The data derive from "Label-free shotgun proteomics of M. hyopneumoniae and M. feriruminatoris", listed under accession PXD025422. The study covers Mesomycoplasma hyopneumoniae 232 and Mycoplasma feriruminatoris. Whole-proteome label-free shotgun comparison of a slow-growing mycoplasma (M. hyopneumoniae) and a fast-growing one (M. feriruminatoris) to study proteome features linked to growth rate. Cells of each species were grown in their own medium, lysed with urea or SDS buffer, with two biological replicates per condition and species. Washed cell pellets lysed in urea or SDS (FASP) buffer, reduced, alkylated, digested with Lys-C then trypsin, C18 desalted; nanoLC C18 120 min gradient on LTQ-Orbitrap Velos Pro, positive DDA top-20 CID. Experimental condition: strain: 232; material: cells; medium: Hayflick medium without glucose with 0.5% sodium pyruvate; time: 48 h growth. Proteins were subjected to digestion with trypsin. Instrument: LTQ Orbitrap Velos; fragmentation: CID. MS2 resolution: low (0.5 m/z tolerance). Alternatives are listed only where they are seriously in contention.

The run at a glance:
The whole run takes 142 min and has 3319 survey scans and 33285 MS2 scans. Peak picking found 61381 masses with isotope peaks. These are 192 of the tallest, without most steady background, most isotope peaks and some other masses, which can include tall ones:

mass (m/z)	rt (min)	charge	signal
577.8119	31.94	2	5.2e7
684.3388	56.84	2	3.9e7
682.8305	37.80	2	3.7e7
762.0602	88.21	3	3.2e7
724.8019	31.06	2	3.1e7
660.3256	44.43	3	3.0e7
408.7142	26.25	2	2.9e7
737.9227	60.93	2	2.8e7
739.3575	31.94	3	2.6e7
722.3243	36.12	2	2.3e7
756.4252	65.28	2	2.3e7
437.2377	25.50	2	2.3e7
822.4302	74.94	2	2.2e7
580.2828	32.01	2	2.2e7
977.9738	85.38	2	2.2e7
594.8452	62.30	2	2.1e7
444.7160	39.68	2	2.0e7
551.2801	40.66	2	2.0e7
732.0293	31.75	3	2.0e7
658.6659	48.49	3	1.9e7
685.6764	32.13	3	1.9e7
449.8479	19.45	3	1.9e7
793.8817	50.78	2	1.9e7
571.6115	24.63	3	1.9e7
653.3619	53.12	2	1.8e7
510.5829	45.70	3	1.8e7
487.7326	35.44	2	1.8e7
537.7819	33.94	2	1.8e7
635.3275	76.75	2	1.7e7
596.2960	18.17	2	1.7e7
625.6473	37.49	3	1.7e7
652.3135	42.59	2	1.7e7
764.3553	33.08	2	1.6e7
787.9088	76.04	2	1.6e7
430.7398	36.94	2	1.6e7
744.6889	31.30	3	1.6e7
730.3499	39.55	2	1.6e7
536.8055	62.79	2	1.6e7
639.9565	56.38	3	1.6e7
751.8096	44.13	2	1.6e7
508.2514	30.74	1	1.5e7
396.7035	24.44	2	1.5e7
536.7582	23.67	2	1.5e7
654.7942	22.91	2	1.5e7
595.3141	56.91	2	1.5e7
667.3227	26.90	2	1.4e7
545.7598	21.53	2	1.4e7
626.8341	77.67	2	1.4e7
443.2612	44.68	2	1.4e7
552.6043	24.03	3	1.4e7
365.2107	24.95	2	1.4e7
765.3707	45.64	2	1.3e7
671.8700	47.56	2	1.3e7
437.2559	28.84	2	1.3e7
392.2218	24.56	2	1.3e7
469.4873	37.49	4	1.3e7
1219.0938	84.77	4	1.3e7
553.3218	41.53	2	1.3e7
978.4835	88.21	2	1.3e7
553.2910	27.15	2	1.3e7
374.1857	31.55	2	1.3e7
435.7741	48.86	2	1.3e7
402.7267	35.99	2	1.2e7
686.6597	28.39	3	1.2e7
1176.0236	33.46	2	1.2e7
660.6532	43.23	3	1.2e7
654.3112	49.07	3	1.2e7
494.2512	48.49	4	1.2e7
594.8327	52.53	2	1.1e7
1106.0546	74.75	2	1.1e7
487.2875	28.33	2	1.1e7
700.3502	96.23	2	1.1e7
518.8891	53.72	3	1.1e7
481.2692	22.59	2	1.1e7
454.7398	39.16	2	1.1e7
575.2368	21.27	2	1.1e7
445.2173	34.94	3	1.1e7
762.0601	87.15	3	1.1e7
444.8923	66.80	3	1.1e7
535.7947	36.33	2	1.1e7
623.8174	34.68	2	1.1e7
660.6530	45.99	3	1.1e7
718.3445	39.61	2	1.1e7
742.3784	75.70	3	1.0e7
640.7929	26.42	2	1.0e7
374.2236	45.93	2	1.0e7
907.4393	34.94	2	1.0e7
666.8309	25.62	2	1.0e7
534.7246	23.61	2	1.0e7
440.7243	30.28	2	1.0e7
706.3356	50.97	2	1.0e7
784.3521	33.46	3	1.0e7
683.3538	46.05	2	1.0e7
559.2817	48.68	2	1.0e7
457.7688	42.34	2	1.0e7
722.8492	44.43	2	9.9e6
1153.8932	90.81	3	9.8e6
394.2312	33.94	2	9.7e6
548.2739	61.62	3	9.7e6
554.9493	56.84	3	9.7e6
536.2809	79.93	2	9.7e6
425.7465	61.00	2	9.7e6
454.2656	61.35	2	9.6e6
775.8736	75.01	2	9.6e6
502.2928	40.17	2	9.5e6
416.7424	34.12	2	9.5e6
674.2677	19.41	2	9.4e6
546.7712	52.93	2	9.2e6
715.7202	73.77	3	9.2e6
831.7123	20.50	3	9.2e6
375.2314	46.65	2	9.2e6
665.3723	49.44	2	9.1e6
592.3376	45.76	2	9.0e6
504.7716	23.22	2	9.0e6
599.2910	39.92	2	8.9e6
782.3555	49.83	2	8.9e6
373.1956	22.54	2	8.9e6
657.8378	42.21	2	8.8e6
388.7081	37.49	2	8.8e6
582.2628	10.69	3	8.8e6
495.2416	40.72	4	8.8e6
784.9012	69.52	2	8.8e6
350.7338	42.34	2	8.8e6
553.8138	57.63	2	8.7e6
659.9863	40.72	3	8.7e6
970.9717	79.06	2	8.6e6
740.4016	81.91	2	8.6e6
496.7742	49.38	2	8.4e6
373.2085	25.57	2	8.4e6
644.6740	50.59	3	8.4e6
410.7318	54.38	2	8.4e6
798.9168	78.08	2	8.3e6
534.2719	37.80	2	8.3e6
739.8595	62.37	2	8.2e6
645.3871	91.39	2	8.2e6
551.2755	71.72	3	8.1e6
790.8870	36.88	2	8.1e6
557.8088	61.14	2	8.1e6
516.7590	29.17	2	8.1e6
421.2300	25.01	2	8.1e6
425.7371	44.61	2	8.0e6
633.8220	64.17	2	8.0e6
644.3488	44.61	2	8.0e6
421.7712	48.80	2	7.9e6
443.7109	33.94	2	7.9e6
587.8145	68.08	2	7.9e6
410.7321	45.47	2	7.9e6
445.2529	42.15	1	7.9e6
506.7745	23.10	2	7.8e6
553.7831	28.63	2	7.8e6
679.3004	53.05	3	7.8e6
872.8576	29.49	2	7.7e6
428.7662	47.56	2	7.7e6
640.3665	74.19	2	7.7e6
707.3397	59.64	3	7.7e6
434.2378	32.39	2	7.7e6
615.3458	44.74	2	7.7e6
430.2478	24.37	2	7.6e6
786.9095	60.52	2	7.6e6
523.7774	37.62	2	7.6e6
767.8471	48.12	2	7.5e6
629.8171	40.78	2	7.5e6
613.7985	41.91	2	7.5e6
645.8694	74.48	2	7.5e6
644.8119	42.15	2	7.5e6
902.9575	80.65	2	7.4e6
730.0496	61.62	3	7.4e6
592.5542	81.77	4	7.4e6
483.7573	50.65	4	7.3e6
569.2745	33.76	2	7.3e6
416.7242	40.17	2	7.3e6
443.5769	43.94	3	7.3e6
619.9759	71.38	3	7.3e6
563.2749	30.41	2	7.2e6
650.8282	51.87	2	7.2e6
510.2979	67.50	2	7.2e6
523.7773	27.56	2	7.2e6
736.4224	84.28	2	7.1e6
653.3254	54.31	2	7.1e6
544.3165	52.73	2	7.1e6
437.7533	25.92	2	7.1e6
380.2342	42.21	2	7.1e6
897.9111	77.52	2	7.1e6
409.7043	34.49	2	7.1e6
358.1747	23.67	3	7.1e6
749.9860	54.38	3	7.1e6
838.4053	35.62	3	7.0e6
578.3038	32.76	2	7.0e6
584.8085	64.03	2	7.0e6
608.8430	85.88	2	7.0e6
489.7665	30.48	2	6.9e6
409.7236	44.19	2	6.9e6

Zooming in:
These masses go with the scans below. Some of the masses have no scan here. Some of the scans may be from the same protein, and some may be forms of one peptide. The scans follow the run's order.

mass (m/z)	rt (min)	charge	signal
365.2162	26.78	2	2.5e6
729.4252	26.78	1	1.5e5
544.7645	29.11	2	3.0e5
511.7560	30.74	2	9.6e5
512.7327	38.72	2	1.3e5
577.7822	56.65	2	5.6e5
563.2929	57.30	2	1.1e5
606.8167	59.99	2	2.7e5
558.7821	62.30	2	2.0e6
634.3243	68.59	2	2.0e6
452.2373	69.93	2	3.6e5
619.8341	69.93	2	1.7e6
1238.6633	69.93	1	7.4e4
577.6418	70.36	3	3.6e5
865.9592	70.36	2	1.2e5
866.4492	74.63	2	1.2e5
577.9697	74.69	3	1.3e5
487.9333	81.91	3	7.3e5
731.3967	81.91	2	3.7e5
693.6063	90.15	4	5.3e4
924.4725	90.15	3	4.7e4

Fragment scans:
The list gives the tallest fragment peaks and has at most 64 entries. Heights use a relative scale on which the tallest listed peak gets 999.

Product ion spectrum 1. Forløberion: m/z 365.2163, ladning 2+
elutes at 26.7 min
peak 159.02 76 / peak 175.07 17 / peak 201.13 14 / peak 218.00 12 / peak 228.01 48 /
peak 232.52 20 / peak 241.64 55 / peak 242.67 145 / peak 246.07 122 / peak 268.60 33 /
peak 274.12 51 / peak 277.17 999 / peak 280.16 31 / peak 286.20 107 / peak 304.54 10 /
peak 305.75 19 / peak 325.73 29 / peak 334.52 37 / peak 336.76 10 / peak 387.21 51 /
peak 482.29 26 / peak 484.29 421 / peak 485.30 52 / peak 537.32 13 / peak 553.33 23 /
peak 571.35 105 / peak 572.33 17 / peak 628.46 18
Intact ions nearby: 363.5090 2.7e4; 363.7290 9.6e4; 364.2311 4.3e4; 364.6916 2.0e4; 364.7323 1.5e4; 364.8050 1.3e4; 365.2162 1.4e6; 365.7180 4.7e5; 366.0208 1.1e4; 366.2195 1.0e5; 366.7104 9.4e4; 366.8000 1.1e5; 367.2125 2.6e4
ID: TGSPLVR (0.99)
Marked peaks: b2 (159.02); y1 (175.07); b3-H2O (228.01); y4²⁺ (242.67); b3 (246.07); y2 (274.12); y5-H2O²⁺ (277.17); y5²⁺ (286.20); y3 (387.21); y4 (484.29); y4 M+1 (485.30); y5-H2O (553.33); y5 (571.35); y5 M+1 (572.33)

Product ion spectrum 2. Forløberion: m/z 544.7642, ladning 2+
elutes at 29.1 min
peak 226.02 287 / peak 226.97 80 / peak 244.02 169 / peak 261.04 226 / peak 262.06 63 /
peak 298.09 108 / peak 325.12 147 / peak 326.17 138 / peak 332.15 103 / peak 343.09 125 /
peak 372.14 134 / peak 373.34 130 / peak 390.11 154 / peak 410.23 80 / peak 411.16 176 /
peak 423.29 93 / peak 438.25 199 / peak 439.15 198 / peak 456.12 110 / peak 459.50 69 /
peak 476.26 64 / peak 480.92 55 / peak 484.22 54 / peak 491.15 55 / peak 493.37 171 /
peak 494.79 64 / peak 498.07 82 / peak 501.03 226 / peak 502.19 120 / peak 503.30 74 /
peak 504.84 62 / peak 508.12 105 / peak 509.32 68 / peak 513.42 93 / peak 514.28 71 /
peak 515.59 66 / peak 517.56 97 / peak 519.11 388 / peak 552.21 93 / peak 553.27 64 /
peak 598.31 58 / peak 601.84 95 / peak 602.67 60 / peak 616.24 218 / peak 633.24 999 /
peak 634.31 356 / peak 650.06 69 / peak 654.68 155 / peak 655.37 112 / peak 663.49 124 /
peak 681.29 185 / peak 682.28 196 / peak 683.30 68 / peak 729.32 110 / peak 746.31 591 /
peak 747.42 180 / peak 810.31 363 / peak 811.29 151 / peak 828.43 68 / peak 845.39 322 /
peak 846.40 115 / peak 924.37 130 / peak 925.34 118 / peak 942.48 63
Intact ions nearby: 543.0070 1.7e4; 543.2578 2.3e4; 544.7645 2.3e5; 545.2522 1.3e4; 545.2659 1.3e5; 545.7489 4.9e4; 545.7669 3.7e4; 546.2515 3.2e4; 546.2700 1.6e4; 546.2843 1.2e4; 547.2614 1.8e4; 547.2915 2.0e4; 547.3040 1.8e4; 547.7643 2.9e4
ID: QDVLNEENK (0.99)
Marked peaks: b2-H2O (226.02); b2 (244.02); y2 (261.04); b3-H2O (325.12); b3 (343.09); y3-H2O (372.14); y3 (390.11); y7²⁺ (423.29); b4-H2O (438.25); b4 (456.12); y4 (519.11); b5-H2O (552.21); y5-NH3 (616.24); y5 (633.24); y5 M+1 (634.31); b6-H2O (681.29); b6-NH3 (682.28); b6-NH3 M+1 (683.30); y6-NH3 (729.32); y6 (746.31); y6 M+1 (747.42); b7-H2O (810.31); y7 (845.39); y7 M+1 (846.40); b8-H2O (924.37)

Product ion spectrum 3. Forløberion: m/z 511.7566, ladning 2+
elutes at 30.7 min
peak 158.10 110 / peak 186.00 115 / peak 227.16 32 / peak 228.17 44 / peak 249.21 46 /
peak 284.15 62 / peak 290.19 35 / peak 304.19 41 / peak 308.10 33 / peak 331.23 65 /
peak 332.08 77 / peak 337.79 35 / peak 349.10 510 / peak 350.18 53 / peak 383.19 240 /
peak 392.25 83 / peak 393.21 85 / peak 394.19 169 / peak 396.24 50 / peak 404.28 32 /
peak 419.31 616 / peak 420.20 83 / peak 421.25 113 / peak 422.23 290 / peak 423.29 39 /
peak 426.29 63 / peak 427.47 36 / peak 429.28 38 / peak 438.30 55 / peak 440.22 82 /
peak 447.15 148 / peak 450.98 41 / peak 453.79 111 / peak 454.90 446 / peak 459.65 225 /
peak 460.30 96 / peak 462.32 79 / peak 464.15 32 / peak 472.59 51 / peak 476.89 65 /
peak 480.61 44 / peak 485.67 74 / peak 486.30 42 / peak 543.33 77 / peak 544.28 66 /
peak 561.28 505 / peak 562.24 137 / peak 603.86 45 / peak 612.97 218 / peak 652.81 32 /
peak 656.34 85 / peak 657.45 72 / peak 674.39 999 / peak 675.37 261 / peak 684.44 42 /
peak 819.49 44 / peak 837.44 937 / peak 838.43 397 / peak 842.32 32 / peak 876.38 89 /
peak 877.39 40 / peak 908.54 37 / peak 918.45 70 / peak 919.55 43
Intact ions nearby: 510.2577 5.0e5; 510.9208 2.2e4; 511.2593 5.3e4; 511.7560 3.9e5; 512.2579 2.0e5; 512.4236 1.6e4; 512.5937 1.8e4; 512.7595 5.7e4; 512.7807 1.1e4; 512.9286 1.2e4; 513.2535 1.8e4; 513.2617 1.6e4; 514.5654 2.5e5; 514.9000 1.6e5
ID: NAYINYHK (0.99)
Marked peaks: a2 (158.10); b2 (186.00); y2 (284.15); b3-H2O (331.23); b3-NH3 (332.08); y5²⁺ (337.79); b3 (349.10); b3 M+1 (350.18); y6²⁺ (419.31); y3-H2O (429.28); y3 (447.15); y7²⁺ (454.90); b4 (462.32); y4 (561.28); y4 M+1 (562.24); y5-H2O (656.34); y5 (674.39); y5 M+1 (675.37); y6 (837.44); y6 M+1 (838.43); b7 (876.38); b7 M+1 (877.39); y7 (908.54)

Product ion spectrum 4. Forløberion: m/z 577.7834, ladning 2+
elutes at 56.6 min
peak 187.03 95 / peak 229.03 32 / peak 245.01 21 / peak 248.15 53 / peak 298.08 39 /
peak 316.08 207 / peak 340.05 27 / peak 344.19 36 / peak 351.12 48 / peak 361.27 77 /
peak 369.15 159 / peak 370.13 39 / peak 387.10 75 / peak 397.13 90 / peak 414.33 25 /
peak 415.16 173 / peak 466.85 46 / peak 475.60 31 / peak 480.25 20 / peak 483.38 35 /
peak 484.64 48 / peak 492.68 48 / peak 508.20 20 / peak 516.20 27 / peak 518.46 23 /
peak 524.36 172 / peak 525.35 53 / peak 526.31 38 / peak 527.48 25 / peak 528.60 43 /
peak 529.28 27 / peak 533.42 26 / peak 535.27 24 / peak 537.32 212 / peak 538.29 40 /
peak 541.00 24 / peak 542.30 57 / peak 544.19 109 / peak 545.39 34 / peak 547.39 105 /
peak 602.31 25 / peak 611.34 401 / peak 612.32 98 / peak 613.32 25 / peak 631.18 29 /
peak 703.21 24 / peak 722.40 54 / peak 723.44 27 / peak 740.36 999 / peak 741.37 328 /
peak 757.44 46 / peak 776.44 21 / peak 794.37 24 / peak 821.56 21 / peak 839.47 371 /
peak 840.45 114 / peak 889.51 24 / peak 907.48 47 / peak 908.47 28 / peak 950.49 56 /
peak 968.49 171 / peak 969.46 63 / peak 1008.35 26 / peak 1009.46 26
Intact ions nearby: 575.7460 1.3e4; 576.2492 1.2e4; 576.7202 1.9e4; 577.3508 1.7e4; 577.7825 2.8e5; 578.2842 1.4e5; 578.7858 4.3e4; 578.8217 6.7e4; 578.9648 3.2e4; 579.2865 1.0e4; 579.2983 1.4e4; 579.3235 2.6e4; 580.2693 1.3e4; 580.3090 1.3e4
ID: ADEVESYLTK (0.99)
Marked peaks: b2 (187.03); y2 (248.15); b3-H2O (298.08); b3 (316.08); y3-NH3 (344.19); y3 (361.27); a4 (387.10); b4-H2O (397.13); b4 (415.16); a5 (516.20); y4 (524.36); y4 M+1 (525.35); y9²⁺ (542.30); b5 (544.19); b5 M+1 (545.39); y5 (611.34); y5 M+1 (612.32); b6 (631.18); y6-H2O (722.40); y6 (740.36); y6 M+1 (741.37); b7 (794.37); y7 (839.47); y7 M+1 (840.45); b8 (907.48); b8 M+1 (908.47); y8-H2O (950.49); y8 (968.49); y8 M+1 (969.46); b9 (1008.35)

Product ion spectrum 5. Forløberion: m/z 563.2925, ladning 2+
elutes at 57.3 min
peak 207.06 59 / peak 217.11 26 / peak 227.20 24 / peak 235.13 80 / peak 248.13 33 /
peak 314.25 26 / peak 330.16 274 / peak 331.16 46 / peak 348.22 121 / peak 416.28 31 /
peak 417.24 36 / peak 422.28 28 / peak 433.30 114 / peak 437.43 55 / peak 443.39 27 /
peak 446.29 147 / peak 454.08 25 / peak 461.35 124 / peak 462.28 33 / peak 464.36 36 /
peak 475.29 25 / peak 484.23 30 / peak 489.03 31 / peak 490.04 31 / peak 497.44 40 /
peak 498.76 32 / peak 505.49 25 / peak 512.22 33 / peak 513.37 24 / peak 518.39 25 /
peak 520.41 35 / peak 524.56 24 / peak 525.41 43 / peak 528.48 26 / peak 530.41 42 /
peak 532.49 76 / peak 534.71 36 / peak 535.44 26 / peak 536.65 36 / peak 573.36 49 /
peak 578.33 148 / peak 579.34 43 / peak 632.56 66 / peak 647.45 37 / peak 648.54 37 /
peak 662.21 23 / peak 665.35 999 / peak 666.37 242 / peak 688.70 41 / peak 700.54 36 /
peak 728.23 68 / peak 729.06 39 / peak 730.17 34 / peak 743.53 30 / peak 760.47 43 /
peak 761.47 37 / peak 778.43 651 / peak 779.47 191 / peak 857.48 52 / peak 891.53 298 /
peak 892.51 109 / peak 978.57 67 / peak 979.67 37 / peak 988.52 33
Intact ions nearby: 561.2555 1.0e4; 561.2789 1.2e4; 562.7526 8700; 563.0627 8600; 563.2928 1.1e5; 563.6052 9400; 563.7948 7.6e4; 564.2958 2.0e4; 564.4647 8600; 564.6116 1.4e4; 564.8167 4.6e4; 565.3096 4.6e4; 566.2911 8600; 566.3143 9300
ID: FSILSNSETK (0.99)
Marked peaks: a2 (207.06); b2-H2O (217.11); b2 (235.13); y2 (248.13); b3-H2O (330.16); b3 (348.22); a4 (433.30); b4-H2O (443.39); y4-H2O or y8²⁺ (446.29); b4 (461.35); b4 M+1 (462.28); y4 (464.36); b5-H2O (530.41); y5 (578.33); y5 M+1 (579.34); y6 (665.35); y6 M+1 (666.37); y7-H2O (760.47); y7 (778.43); y7 M+1 (779.47); y8 (891.53); y8 M+1 (892.51); y9 (978.57); y9 M+1 (979.67)

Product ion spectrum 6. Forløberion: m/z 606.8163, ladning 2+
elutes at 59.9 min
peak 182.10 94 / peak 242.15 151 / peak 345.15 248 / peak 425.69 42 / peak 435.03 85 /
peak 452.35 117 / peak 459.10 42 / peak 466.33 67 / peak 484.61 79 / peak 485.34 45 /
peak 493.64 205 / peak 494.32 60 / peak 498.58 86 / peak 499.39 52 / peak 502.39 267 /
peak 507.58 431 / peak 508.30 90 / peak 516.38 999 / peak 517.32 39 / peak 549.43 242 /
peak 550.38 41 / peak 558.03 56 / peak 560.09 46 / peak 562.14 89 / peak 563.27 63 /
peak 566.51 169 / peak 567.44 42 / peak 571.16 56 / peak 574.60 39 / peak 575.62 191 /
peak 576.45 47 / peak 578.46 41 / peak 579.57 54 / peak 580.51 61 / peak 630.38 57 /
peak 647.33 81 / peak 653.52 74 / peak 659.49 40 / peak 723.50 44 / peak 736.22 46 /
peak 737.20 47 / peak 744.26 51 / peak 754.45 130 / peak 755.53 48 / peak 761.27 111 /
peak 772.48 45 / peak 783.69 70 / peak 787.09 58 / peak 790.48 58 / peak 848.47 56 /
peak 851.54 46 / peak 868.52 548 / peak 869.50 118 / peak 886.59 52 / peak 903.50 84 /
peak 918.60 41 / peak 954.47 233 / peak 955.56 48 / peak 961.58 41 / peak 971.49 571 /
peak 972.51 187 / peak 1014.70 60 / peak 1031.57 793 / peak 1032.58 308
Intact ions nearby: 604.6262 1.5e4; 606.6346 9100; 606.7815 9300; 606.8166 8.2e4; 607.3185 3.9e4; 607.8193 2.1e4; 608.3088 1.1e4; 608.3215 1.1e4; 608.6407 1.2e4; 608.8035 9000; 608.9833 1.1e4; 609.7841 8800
ID: KLPLNSTNYY (0.99)
Marked peaks: y1 (182.10); b2 (242.15); y2 (345.15); b8²⁺ (435.03); b4 (452.35); y3 (459.10); b9²⁺ (516.38); b5-NH3 (549.43); b5-NH3 M+1 (550.38); b5 (566.51); b5 M+1 (567.44); y5 (647.33); b6 (653.52); y6-NH3 (744.26); b7 (754.45); b7 M+1 (755.53); y6 (761.27); b8-NH3 (851.54); b8 (868.52); b8 M+1 (869.50); y8-NH3 (954.47); y8-NH3 M+1 (955.56); y8 (971.49); y8 M+1 (972.51); b9 (1031.57); b9 M+1 (1032.58)

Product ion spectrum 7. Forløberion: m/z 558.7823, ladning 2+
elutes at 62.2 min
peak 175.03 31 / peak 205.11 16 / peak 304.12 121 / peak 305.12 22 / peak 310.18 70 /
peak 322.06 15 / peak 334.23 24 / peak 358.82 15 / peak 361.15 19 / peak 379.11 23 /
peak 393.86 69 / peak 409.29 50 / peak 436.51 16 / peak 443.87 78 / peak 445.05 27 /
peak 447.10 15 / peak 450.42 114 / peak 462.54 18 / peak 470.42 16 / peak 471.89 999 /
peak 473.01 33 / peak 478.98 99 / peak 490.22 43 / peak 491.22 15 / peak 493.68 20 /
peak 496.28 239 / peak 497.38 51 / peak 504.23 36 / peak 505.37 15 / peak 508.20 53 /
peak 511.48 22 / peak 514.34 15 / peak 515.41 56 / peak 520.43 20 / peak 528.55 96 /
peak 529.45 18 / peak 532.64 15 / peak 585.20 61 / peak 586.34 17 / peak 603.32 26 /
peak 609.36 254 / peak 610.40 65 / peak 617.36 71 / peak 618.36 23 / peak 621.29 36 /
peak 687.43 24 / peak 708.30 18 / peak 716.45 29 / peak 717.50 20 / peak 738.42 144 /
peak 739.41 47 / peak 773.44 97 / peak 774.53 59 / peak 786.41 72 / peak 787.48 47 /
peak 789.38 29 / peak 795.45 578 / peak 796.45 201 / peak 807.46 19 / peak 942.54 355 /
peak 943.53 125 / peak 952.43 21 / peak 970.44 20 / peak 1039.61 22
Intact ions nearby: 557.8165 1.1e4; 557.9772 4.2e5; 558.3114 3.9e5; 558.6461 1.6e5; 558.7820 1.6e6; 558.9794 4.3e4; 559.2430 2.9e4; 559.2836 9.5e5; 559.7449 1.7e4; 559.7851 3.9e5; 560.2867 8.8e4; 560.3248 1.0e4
ID: SSFGEISVYK (0.99)
Marked peaks: b2 (175.03); b3-H2O (304.12); y2 (310.18); b4 (379.11); y3 (409.29); y8²⁺ (471.89); b5-H2O (490.22); b5-H2O M+1 (491.22); y4 (496.28); y4 M+1 (497.38); b5 (508.20); y9²⁺ (515.41); b6-H2O (603.32); y5 (609.36); y5 M+1 (610.40); b6 (621.29); b7 (708.30); y6 (738.42); y6 M+1 (739.41); b8-H2O (789.38); y7 (795.45); y7 M+1 (796.45); y8 (942.54); y8 M+1 (943.53); b9-H2O (952.43); b9 (970.44)

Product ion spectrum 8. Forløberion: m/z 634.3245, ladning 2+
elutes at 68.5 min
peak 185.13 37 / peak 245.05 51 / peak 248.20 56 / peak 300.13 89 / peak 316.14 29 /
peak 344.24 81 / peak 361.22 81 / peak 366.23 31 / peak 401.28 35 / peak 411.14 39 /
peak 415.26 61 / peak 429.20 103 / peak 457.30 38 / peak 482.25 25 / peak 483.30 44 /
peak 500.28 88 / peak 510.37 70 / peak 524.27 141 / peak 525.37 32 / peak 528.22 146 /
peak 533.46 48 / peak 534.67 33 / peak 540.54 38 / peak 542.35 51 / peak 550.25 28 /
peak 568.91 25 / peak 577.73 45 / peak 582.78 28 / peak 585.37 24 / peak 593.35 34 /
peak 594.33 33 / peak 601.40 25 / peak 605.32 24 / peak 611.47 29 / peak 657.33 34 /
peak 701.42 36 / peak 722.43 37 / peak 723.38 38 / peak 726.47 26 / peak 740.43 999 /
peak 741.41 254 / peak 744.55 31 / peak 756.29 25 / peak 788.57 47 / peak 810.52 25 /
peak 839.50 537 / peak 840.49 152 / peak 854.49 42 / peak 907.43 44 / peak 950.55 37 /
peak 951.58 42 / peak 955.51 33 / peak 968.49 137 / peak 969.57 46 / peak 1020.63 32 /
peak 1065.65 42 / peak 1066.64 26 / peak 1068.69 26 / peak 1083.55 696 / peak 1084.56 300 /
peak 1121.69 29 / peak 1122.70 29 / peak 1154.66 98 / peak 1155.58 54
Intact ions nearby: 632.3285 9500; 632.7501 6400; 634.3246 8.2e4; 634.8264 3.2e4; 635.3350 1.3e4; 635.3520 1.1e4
Relative to scan 4, the neutral mass is about 113.08 Da heavier. The peaks in common include that scan's y2, y3, y4, y5, y6, y7, y8 and y9²⁺. Shifted by that mass: that scan's b2 to 300.13 (b3 here), b3 to 429.20 (b4 here), b4 to 528.22 (b5 here), b5 to 657.33 (b6 here), b7 to 907.43 (b8 here).
ID: LADEVESYLTK (0.99)
Marked peaks: b2 (185.13); y2 (248.20); b3 (300.13); y3-NH3 (344.24); y3 (361.22); a4 (401.28); b4 (429.20); a5 (500.28); y4 (524.27); y4 M+1 (525.37); b5 (528.22); y9²⁺ (542.35); y5-H2O (593.35); y5 (611.47); b6 (657.33); y6-H2O (722.43); y6-NH3 (723.38); y6 (740.43); y6 M+1 (741.41); y7 (839.50); y7 M+1 (840.49); b8 (907.43); y8-H2O (950.55); y8 (968.49); y8 M+1 (969.57); b9 (1020.63); y9 (1083.55); y9 M+1 (1084.56); y10 (1154.66); y10 M+1 (1155.58)

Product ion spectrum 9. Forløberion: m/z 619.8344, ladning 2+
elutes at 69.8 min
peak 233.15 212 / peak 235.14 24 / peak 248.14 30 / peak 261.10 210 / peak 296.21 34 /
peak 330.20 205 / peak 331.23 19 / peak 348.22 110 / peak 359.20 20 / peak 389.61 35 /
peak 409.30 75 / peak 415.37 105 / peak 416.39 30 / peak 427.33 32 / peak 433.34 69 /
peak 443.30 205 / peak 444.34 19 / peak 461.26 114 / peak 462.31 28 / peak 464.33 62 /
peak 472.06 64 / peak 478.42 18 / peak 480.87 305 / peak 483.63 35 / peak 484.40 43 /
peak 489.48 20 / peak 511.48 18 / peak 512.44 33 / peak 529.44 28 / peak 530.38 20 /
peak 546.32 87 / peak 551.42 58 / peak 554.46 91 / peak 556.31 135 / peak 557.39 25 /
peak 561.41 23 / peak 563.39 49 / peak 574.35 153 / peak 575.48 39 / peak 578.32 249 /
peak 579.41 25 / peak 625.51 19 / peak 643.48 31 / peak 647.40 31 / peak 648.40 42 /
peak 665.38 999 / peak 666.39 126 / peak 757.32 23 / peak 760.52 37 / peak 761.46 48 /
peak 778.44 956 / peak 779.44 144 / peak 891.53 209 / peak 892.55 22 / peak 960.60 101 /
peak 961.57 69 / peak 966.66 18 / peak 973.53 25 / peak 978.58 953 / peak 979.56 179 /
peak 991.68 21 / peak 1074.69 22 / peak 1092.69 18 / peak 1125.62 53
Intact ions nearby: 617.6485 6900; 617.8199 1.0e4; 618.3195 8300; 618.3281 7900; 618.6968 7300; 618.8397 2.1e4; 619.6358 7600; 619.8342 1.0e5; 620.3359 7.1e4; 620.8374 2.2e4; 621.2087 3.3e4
Compared with scan 5, this peptide measures about 113.08 Da heavier. Shared peaks include that scan's y2, y4, y5, y6, y7, y8 and y9. Shifted by that mass: that scan's b2 to 348.22 (b3 here), b3 to 461.26 (b4 here), b4 to 574.35 (b5 here).
ID: IFSILSNSETK (0.99)
Marked peaks: a2 (233.15); y2 (248.14); b2 (261.10); b3-H2O (330.20); b3 (348.22); y3-H2O (359.20); a4 (433.34); b4-H2O (443.30); b4-H2O M+1 (444.34); b4 (461.26); b4 M+1 (462.31); y4 (464.33); y9-H2O²⁺ (480.87); y10-H2O²⁺ (554.46); b5-H2O (556.31); b5-H2O M+1 (557.39); y10²⁺ (563.39); b5 (574.35); b5 M+1 (575.48); y5 (578.32); y5 M+1 (579.41); b6-H2O (643.48); y6-H2O (647.40); y6-NH3 (648.40); y6 (665.38); y6 M+1 (666.39); y7-H2O (760.52); y7-NH3 (761.46); y7 (778.44); y7 M+1 (779.44); y8 (891.53); y8 M+1 (892.55); y9-H2O (960.60); b9-H2O (973.53); y9 (978.58); y9 M+1 (979.56); b9 (991.68); b10-H2O (1074.69); b10 (1092.69); y10 (1125.62)

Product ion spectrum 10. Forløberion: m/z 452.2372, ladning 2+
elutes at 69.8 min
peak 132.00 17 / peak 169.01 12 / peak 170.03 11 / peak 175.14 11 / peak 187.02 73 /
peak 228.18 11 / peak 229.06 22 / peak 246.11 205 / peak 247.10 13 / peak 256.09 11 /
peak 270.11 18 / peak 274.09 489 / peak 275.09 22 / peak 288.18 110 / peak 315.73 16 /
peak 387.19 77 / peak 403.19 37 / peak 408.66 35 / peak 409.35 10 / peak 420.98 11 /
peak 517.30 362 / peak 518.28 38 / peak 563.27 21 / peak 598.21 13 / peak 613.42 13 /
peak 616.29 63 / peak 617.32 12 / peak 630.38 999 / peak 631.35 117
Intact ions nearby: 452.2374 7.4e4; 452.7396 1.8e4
ID: SWINDLR (0.99)
Marked peaks: y1 (175.14); a2 (246.11); b2 (274.09); y2 (288.18); b3 (387.19); y3 (403.19); y6²⁺ (408.66); y4 (517.30); y4 M+1 (518.28); b5 (616.29); b5 M+1 (617.32); y5 (630.38); y5 M+1 (631.35)

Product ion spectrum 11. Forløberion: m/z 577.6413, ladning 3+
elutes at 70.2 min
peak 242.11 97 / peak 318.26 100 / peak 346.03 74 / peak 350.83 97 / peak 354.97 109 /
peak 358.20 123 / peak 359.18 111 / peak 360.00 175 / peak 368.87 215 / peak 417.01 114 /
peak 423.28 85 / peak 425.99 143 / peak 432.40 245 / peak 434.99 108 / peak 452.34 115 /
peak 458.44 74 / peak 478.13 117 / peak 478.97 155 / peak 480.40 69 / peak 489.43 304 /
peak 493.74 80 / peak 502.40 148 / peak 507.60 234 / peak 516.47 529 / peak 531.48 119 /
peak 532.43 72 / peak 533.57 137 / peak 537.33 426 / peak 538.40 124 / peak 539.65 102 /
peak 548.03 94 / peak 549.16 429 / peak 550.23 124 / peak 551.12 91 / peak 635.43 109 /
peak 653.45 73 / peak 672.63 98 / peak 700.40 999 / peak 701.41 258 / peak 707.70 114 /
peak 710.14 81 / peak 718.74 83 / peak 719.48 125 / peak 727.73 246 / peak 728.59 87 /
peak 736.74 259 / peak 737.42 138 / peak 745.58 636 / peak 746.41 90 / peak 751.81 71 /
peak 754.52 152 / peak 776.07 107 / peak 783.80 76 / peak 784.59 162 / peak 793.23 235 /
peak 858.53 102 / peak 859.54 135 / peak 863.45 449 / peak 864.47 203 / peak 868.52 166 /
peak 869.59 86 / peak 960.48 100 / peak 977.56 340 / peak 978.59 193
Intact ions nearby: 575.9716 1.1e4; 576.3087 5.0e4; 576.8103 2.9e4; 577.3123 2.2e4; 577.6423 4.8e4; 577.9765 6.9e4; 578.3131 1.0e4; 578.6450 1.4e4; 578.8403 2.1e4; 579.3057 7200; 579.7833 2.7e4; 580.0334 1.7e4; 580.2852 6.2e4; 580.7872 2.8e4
Relative to scan 6, this peptide measures about 518.28 Da heavier. The peaks in common include that scan's b4, b6, b7, b8, b8²⁺ and b9²⁺. Shifted by that mass: scan 6's y1 to 700.40 (y5 here), y2 to 863.45 (y6 here), y3 to 977.56 (y7 here).
ID: KLPLNSTNYYNYLK (0.99)
Marked peaks: y5²⁺ (350.83); b7-H2O²⁺ (368.87); y3 (423.28); y6²⁺ (432.40); b8²⁺ (434.99); b4 (452.34); y7-H2O²⁺ (480.40); y7²⁺ (489.43); b9²⁺ (516.47); y4 (537.33); y4 M+1 (538.40); b6-H2O (635.43); b6 (653.45); y5 (700.40); y5 M+1 (701.41); y12²⁺ (745.58); b7 (754.52); b13-H2O²⁺ (783.80); b13²⁺ or y13-H2O²⁺ (793.23); y6 (863.45); y6 M+1 (864.47); b8 (868.52); b8 M+1 (869.59); y7-NH3 (960.48); y7 (977.56); y7 M+1 (978.59)

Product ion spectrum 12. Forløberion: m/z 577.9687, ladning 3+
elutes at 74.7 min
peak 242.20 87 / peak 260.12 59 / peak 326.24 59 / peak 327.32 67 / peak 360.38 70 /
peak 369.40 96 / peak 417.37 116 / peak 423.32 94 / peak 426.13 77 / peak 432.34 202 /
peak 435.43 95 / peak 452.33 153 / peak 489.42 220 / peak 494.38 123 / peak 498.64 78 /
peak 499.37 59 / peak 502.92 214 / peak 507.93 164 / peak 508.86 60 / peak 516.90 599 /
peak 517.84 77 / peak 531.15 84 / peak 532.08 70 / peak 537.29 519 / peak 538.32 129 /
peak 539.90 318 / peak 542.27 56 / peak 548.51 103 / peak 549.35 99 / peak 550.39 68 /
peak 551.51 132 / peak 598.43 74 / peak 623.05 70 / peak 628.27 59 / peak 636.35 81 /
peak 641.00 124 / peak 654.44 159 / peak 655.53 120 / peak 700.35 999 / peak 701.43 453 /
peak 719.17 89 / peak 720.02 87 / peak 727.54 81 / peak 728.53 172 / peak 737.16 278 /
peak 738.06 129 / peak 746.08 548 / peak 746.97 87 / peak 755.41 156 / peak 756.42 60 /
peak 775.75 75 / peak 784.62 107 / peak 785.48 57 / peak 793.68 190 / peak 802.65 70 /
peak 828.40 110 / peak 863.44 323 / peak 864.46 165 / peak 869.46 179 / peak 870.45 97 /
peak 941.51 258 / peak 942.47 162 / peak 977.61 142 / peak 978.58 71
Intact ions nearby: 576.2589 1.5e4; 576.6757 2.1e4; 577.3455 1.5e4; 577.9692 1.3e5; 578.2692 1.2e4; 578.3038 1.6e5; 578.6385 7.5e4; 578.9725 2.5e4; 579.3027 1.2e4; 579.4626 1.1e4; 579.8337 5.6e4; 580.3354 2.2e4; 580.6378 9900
Relative to scan 11, this peptide measures about 0.98 Da heavier. Shared peaks include scan 11's y3, y4, y5, y6, y6²⁺, y7, y7²⁺ and y12²⁺.
ID: KLPLN[Deamidated]STNYYNYLK (0.95)
Marked peaks: b2 (242.20); y2 (260.12); b7-H2O²⁺ (369.40); y3 (423.32); y6²⁺ (432.34); b8²⁺ (435.43); b4 (452.33); y7²⁺ (489.42); b9-H2O²⁺ (507.93); b9²⁺ (516.90); y4 (537.29); y4 M+1 (538.32); y8²⁺ (539.90); b10²⁺ (598.43); b6-H2O (636.35); y10²⁺ (641.00); b6 (654.44); y5 (700.35); y5 M+1 (701.43); y12²⁺ (746.08); b7 (755.41); b7 M+1 (756.42); b13-H2O²⁺ (784.62); b13²⁺ or y13-H2O²⁺ (793.68); y13²⁺ (802.65); y6 (863.44); y6 M+1 (864.46); b8 (869.46); b8 M+1 (870.45); y7 (977.61); y7 M+1 (978.58)

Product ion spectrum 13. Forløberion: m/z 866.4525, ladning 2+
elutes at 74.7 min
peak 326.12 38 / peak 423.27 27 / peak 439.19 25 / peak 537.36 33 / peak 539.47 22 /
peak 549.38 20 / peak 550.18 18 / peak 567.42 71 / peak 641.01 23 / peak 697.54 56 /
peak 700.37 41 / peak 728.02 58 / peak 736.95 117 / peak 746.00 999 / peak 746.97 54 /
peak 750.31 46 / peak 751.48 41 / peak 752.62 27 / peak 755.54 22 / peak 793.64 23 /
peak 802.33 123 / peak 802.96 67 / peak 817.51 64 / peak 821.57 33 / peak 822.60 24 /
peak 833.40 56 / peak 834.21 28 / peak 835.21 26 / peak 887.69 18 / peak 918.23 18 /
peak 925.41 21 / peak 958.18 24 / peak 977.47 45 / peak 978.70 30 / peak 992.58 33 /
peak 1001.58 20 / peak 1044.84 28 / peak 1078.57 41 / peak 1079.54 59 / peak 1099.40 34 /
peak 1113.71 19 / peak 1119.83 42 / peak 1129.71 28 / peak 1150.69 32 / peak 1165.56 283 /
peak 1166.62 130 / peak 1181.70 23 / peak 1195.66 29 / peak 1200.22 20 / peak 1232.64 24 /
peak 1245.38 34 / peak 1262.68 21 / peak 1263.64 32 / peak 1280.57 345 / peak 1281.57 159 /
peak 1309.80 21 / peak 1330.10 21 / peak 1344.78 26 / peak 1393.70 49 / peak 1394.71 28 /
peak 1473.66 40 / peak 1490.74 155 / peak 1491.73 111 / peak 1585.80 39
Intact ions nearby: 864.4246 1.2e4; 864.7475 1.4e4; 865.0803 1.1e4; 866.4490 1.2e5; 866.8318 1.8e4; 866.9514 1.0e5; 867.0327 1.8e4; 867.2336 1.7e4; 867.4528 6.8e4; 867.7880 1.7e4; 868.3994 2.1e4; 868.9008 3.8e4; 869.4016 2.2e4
Same neutral mass as scan 12, in a different charge state and at about the same time. Recurring here: scan 12's b7, y3, y4, y5, y7, y10²⁺, y12²⁺ and y13²⁺.
ID: KLPLN[Deamidated]STNYYNYLK (0.99)
Marked peaks: y3 (423.27); y4 (537.36); a5 (539.47); b5-H2O (549.38); b5 (567.42); y10²⁺ (641.01); y11²⁺ (697.54); y5 (700.37); b12²⁺ or y12-H2O²⁺ (736.95); y12²⁺ (746.00); b7 (755.54); y13²⁺ (802.33); y7 (977.47); y8 (1078.57); y9 (1165.56); y9 M+1 (1166.62); b10 (1195.66); y10-NH3 (1263.64); y10 (1280.57); y10 M+1 (1281.57); b11 (1309.80); y11 (1393.70); y11 M+1 (1394.71); y12-NH3 (1473.66); y12 (1490.74); y12 M+1 (1491.73)

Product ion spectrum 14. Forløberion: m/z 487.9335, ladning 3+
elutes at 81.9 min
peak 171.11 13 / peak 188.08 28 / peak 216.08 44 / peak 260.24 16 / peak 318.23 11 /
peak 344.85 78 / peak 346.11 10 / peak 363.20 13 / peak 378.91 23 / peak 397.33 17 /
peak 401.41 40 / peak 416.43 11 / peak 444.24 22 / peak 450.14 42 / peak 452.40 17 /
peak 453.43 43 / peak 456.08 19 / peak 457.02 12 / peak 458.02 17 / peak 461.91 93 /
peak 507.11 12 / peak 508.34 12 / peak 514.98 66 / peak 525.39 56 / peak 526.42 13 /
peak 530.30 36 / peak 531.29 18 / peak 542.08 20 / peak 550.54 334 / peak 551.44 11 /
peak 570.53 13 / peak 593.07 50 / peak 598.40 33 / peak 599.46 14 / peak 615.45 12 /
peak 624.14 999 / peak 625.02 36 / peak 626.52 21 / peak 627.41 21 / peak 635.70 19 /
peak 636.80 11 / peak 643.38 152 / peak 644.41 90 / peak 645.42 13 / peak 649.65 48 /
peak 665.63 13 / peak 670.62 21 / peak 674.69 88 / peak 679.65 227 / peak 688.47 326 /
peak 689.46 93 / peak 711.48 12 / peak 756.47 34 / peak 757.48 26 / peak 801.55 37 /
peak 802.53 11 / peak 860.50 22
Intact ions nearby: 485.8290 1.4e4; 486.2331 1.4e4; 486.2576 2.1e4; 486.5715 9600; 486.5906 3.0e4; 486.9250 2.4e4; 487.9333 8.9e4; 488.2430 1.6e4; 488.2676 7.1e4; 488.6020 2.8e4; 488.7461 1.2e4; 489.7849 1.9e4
ID: NTFANLLYQHIK (0.99)
Marked peaks: a2 (188.08); b2 (216.08); y5²⁺ (344.85); b7-H2O²⁺ (378.91); y6²⁺ (401.41); y11³⁺ (450.14); y8²⁺ (514.98); y4 (525.39); y4 M+1 (526.42); b5-H2O (530.30); y9²⁺ (550.54); y10²⁺ (624.14); b6-H2O (643.38); y11²⁺ (674.69); y5 (688.47); y5 M+1 (689.46); b7-H2O (756.47); y6 (801.55); y6 M+1 (802.53)

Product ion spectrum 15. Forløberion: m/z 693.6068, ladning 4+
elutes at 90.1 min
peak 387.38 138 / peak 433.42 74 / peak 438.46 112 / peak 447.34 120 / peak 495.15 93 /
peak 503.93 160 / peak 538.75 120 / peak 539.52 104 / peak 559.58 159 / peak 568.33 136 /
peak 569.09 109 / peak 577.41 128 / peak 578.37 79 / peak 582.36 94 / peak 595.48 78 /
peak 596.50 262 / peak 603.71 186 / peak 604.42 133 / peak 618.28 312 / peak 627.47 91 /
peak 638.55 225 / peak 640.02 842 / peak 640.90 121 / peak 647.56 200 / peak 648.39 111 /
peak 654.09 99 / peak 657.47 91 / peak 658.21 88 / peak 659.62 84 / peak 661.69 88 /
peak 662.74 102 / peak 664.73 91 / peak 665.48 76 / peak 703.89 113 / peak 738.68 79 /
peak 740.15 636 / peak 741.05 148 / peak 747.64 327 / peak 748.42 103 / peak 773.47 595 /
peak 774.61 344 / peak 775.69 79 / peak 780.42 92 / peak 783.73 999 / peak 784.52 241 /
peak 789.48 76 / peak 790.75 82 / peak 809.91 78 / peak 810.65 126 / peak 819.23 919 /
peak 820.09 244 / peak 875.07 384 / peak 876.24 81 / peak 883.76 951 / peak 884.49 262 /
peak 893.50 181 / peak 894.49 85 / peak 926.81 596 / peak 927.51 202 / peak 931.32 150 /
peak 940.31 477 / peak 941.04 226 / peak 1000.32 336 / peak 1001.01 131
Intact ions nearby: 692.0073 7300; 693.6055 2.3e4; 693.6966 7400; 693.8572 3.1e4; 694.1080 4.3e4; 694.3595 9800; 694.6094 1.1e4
ID: MRNYQSLLEASLSSDRFPVTSLEK (0.99)
Marked peaks: y7²⁺ (387.38); b7²⁺ (447.34); b8²⁺ (503.93); b9²⁺ (568.33); y5 (577.41); y10²⁺ (596.50); b16³⁺ (618.28); y11²⁺ (640.02); b11²⁺ (647.56); b12²⁺ (703.89); y13²⁺ (740.15); b13²⁺ (747.64); y7 (773.47); y7 M+1 (774.61); b6 (780.42); y14²⁺ (783.73); y15-H2O²⁺ (809.91); y15²⁺ (819.23); y16²⁺ (883.76); b7 (893.50); b7 M+1 (894.49); b16²⁺ (926.81); y17²⁺ (940.31); b17²⁺ (1000.32)

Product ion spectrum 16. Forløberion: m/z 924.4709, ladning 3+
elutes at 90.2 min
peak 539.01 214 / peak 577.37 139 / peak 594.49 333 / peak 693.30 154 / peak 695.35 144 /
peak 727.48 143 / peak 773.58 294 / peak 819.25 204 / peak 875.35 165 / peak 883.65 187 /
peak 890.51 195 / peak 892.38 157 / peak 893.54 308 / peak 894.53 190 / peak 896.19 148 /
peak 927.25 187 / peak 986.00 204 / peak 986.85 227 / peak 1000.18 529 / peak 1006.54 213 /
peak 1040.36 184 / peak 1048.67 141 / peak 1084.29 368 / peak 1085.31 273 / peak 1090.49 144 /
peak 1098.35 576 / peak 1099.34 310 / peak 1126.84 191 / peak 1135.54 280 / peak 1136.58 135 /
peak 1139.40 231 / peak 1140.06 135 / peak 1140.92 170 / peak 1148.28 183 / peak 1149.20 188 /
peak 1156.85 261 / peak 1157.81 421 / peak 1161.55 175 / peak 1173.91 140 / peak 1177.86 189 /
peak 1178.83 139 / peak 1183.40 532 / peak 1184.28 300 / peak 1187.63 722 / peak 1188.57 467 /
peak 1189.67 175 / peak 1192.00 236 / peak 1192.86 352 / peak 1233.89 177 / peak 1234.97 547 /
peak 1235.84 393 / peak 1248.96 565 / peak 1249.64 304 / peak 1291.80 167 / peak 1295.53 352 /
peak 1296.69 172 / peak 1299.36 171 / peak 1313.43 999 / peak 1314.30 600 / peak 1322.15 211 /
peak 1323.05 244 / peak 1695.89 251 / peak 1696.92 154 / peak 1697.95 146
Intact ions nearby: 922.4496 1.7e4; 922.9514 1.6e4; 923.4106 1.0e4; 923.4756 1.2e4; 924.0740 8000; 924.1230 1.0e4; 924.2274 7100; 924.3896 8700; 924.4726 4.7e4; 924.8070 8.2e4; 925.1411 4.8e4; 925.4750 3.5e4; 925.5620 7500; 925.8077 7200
The same neutral mass as scan 15, at another charge and at about the same time. Recurring here: scan 15's b7, b17²⁺, y5, y7, y15²⁺ and y16²⁺.
ID: MRNYQSLLEASLSSDRFPVTSLEK (0.99)
Marked peaks: y9²⁺ (539.01); y5 (577.37); b5 (693.30); y7 (773.58); y15²⁺ (819.25); y16²⁺ (883.65); b7 (893.54); b7 M+1 (894.53); b17²⁺ (1000.18); b8 (1006.54); y19²⁺ (1040.36); b18²⁺ (1048.67); b19²⁺ (1098.35); b9 (1135.54); b9 M+1 (1136.58); b21-H2O²⁺ (1183.40); b21²⁺ or y10 (1192.00); y22-H2O²⁺ (1233.89); b22²⁺ (1248.96); b23²⁺ (1313.43); b15 (1695.89); b15 M+1 (1696.92)

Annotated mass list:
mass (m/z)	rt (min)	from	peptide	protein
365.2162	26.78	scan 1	TGSPLVR	pepF
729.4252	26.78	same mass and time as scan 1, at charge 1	TGSPLVR	pepF
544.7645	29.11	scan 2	QDVLNEENK	pepF
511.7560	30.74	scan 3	NAYINYHK	pepF
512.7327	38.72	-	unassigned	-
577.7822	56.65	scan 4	ADEVESYLTK	pepF
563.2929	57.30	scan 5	FSILSNSETK	pepF
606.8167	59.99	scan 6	KLPLNSTNYY	pepF
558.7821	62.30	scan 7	SSFGEISVYK	pepF
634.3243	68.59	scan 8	LADEVESYLTK	pepF
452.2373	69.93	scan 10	SWINDLR	pepF
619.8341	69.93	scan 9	IFSILSNSETK	pepF
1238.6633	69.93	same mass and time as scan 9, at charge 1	IFSILSNSETK	pepF
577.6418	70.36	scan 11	KLPLNSTNYYNYLK	pepF
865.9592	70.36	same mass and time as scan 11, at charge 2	KLPLNSTNYYNYLK	pepF
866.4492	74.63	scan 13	KLPLN[Deamidated]STNYYNYLK	pepF
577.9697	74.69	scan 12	KLPLN[Deamidated]STNYYNYLK	pepF
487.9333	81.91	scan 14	NTFANLLYQHIK	pepF
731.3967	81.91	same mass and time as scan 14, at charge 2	NTFANLLYQHIK	pepF
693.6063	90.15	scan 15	MRNYQSLLEASLSSDRFPVTSLEK	pepF
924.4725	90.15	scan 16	MRNYQSLLEASLSSDRFPVTSLEK	pepF

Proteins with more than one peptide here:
- Scans 1, 2, 3, 4, 5, 6, 7, 8, 9, 10, 11, 12, 13, 14, 15 and 16: 13 peptides of Oligopeptidase F (pepF, Q600D5, Mesomycoplasma hyopneumoniae). These scans cover residues 122-128, 147-178, 180-209, 211-218, 225-236 and 244-267 of its 607 residues.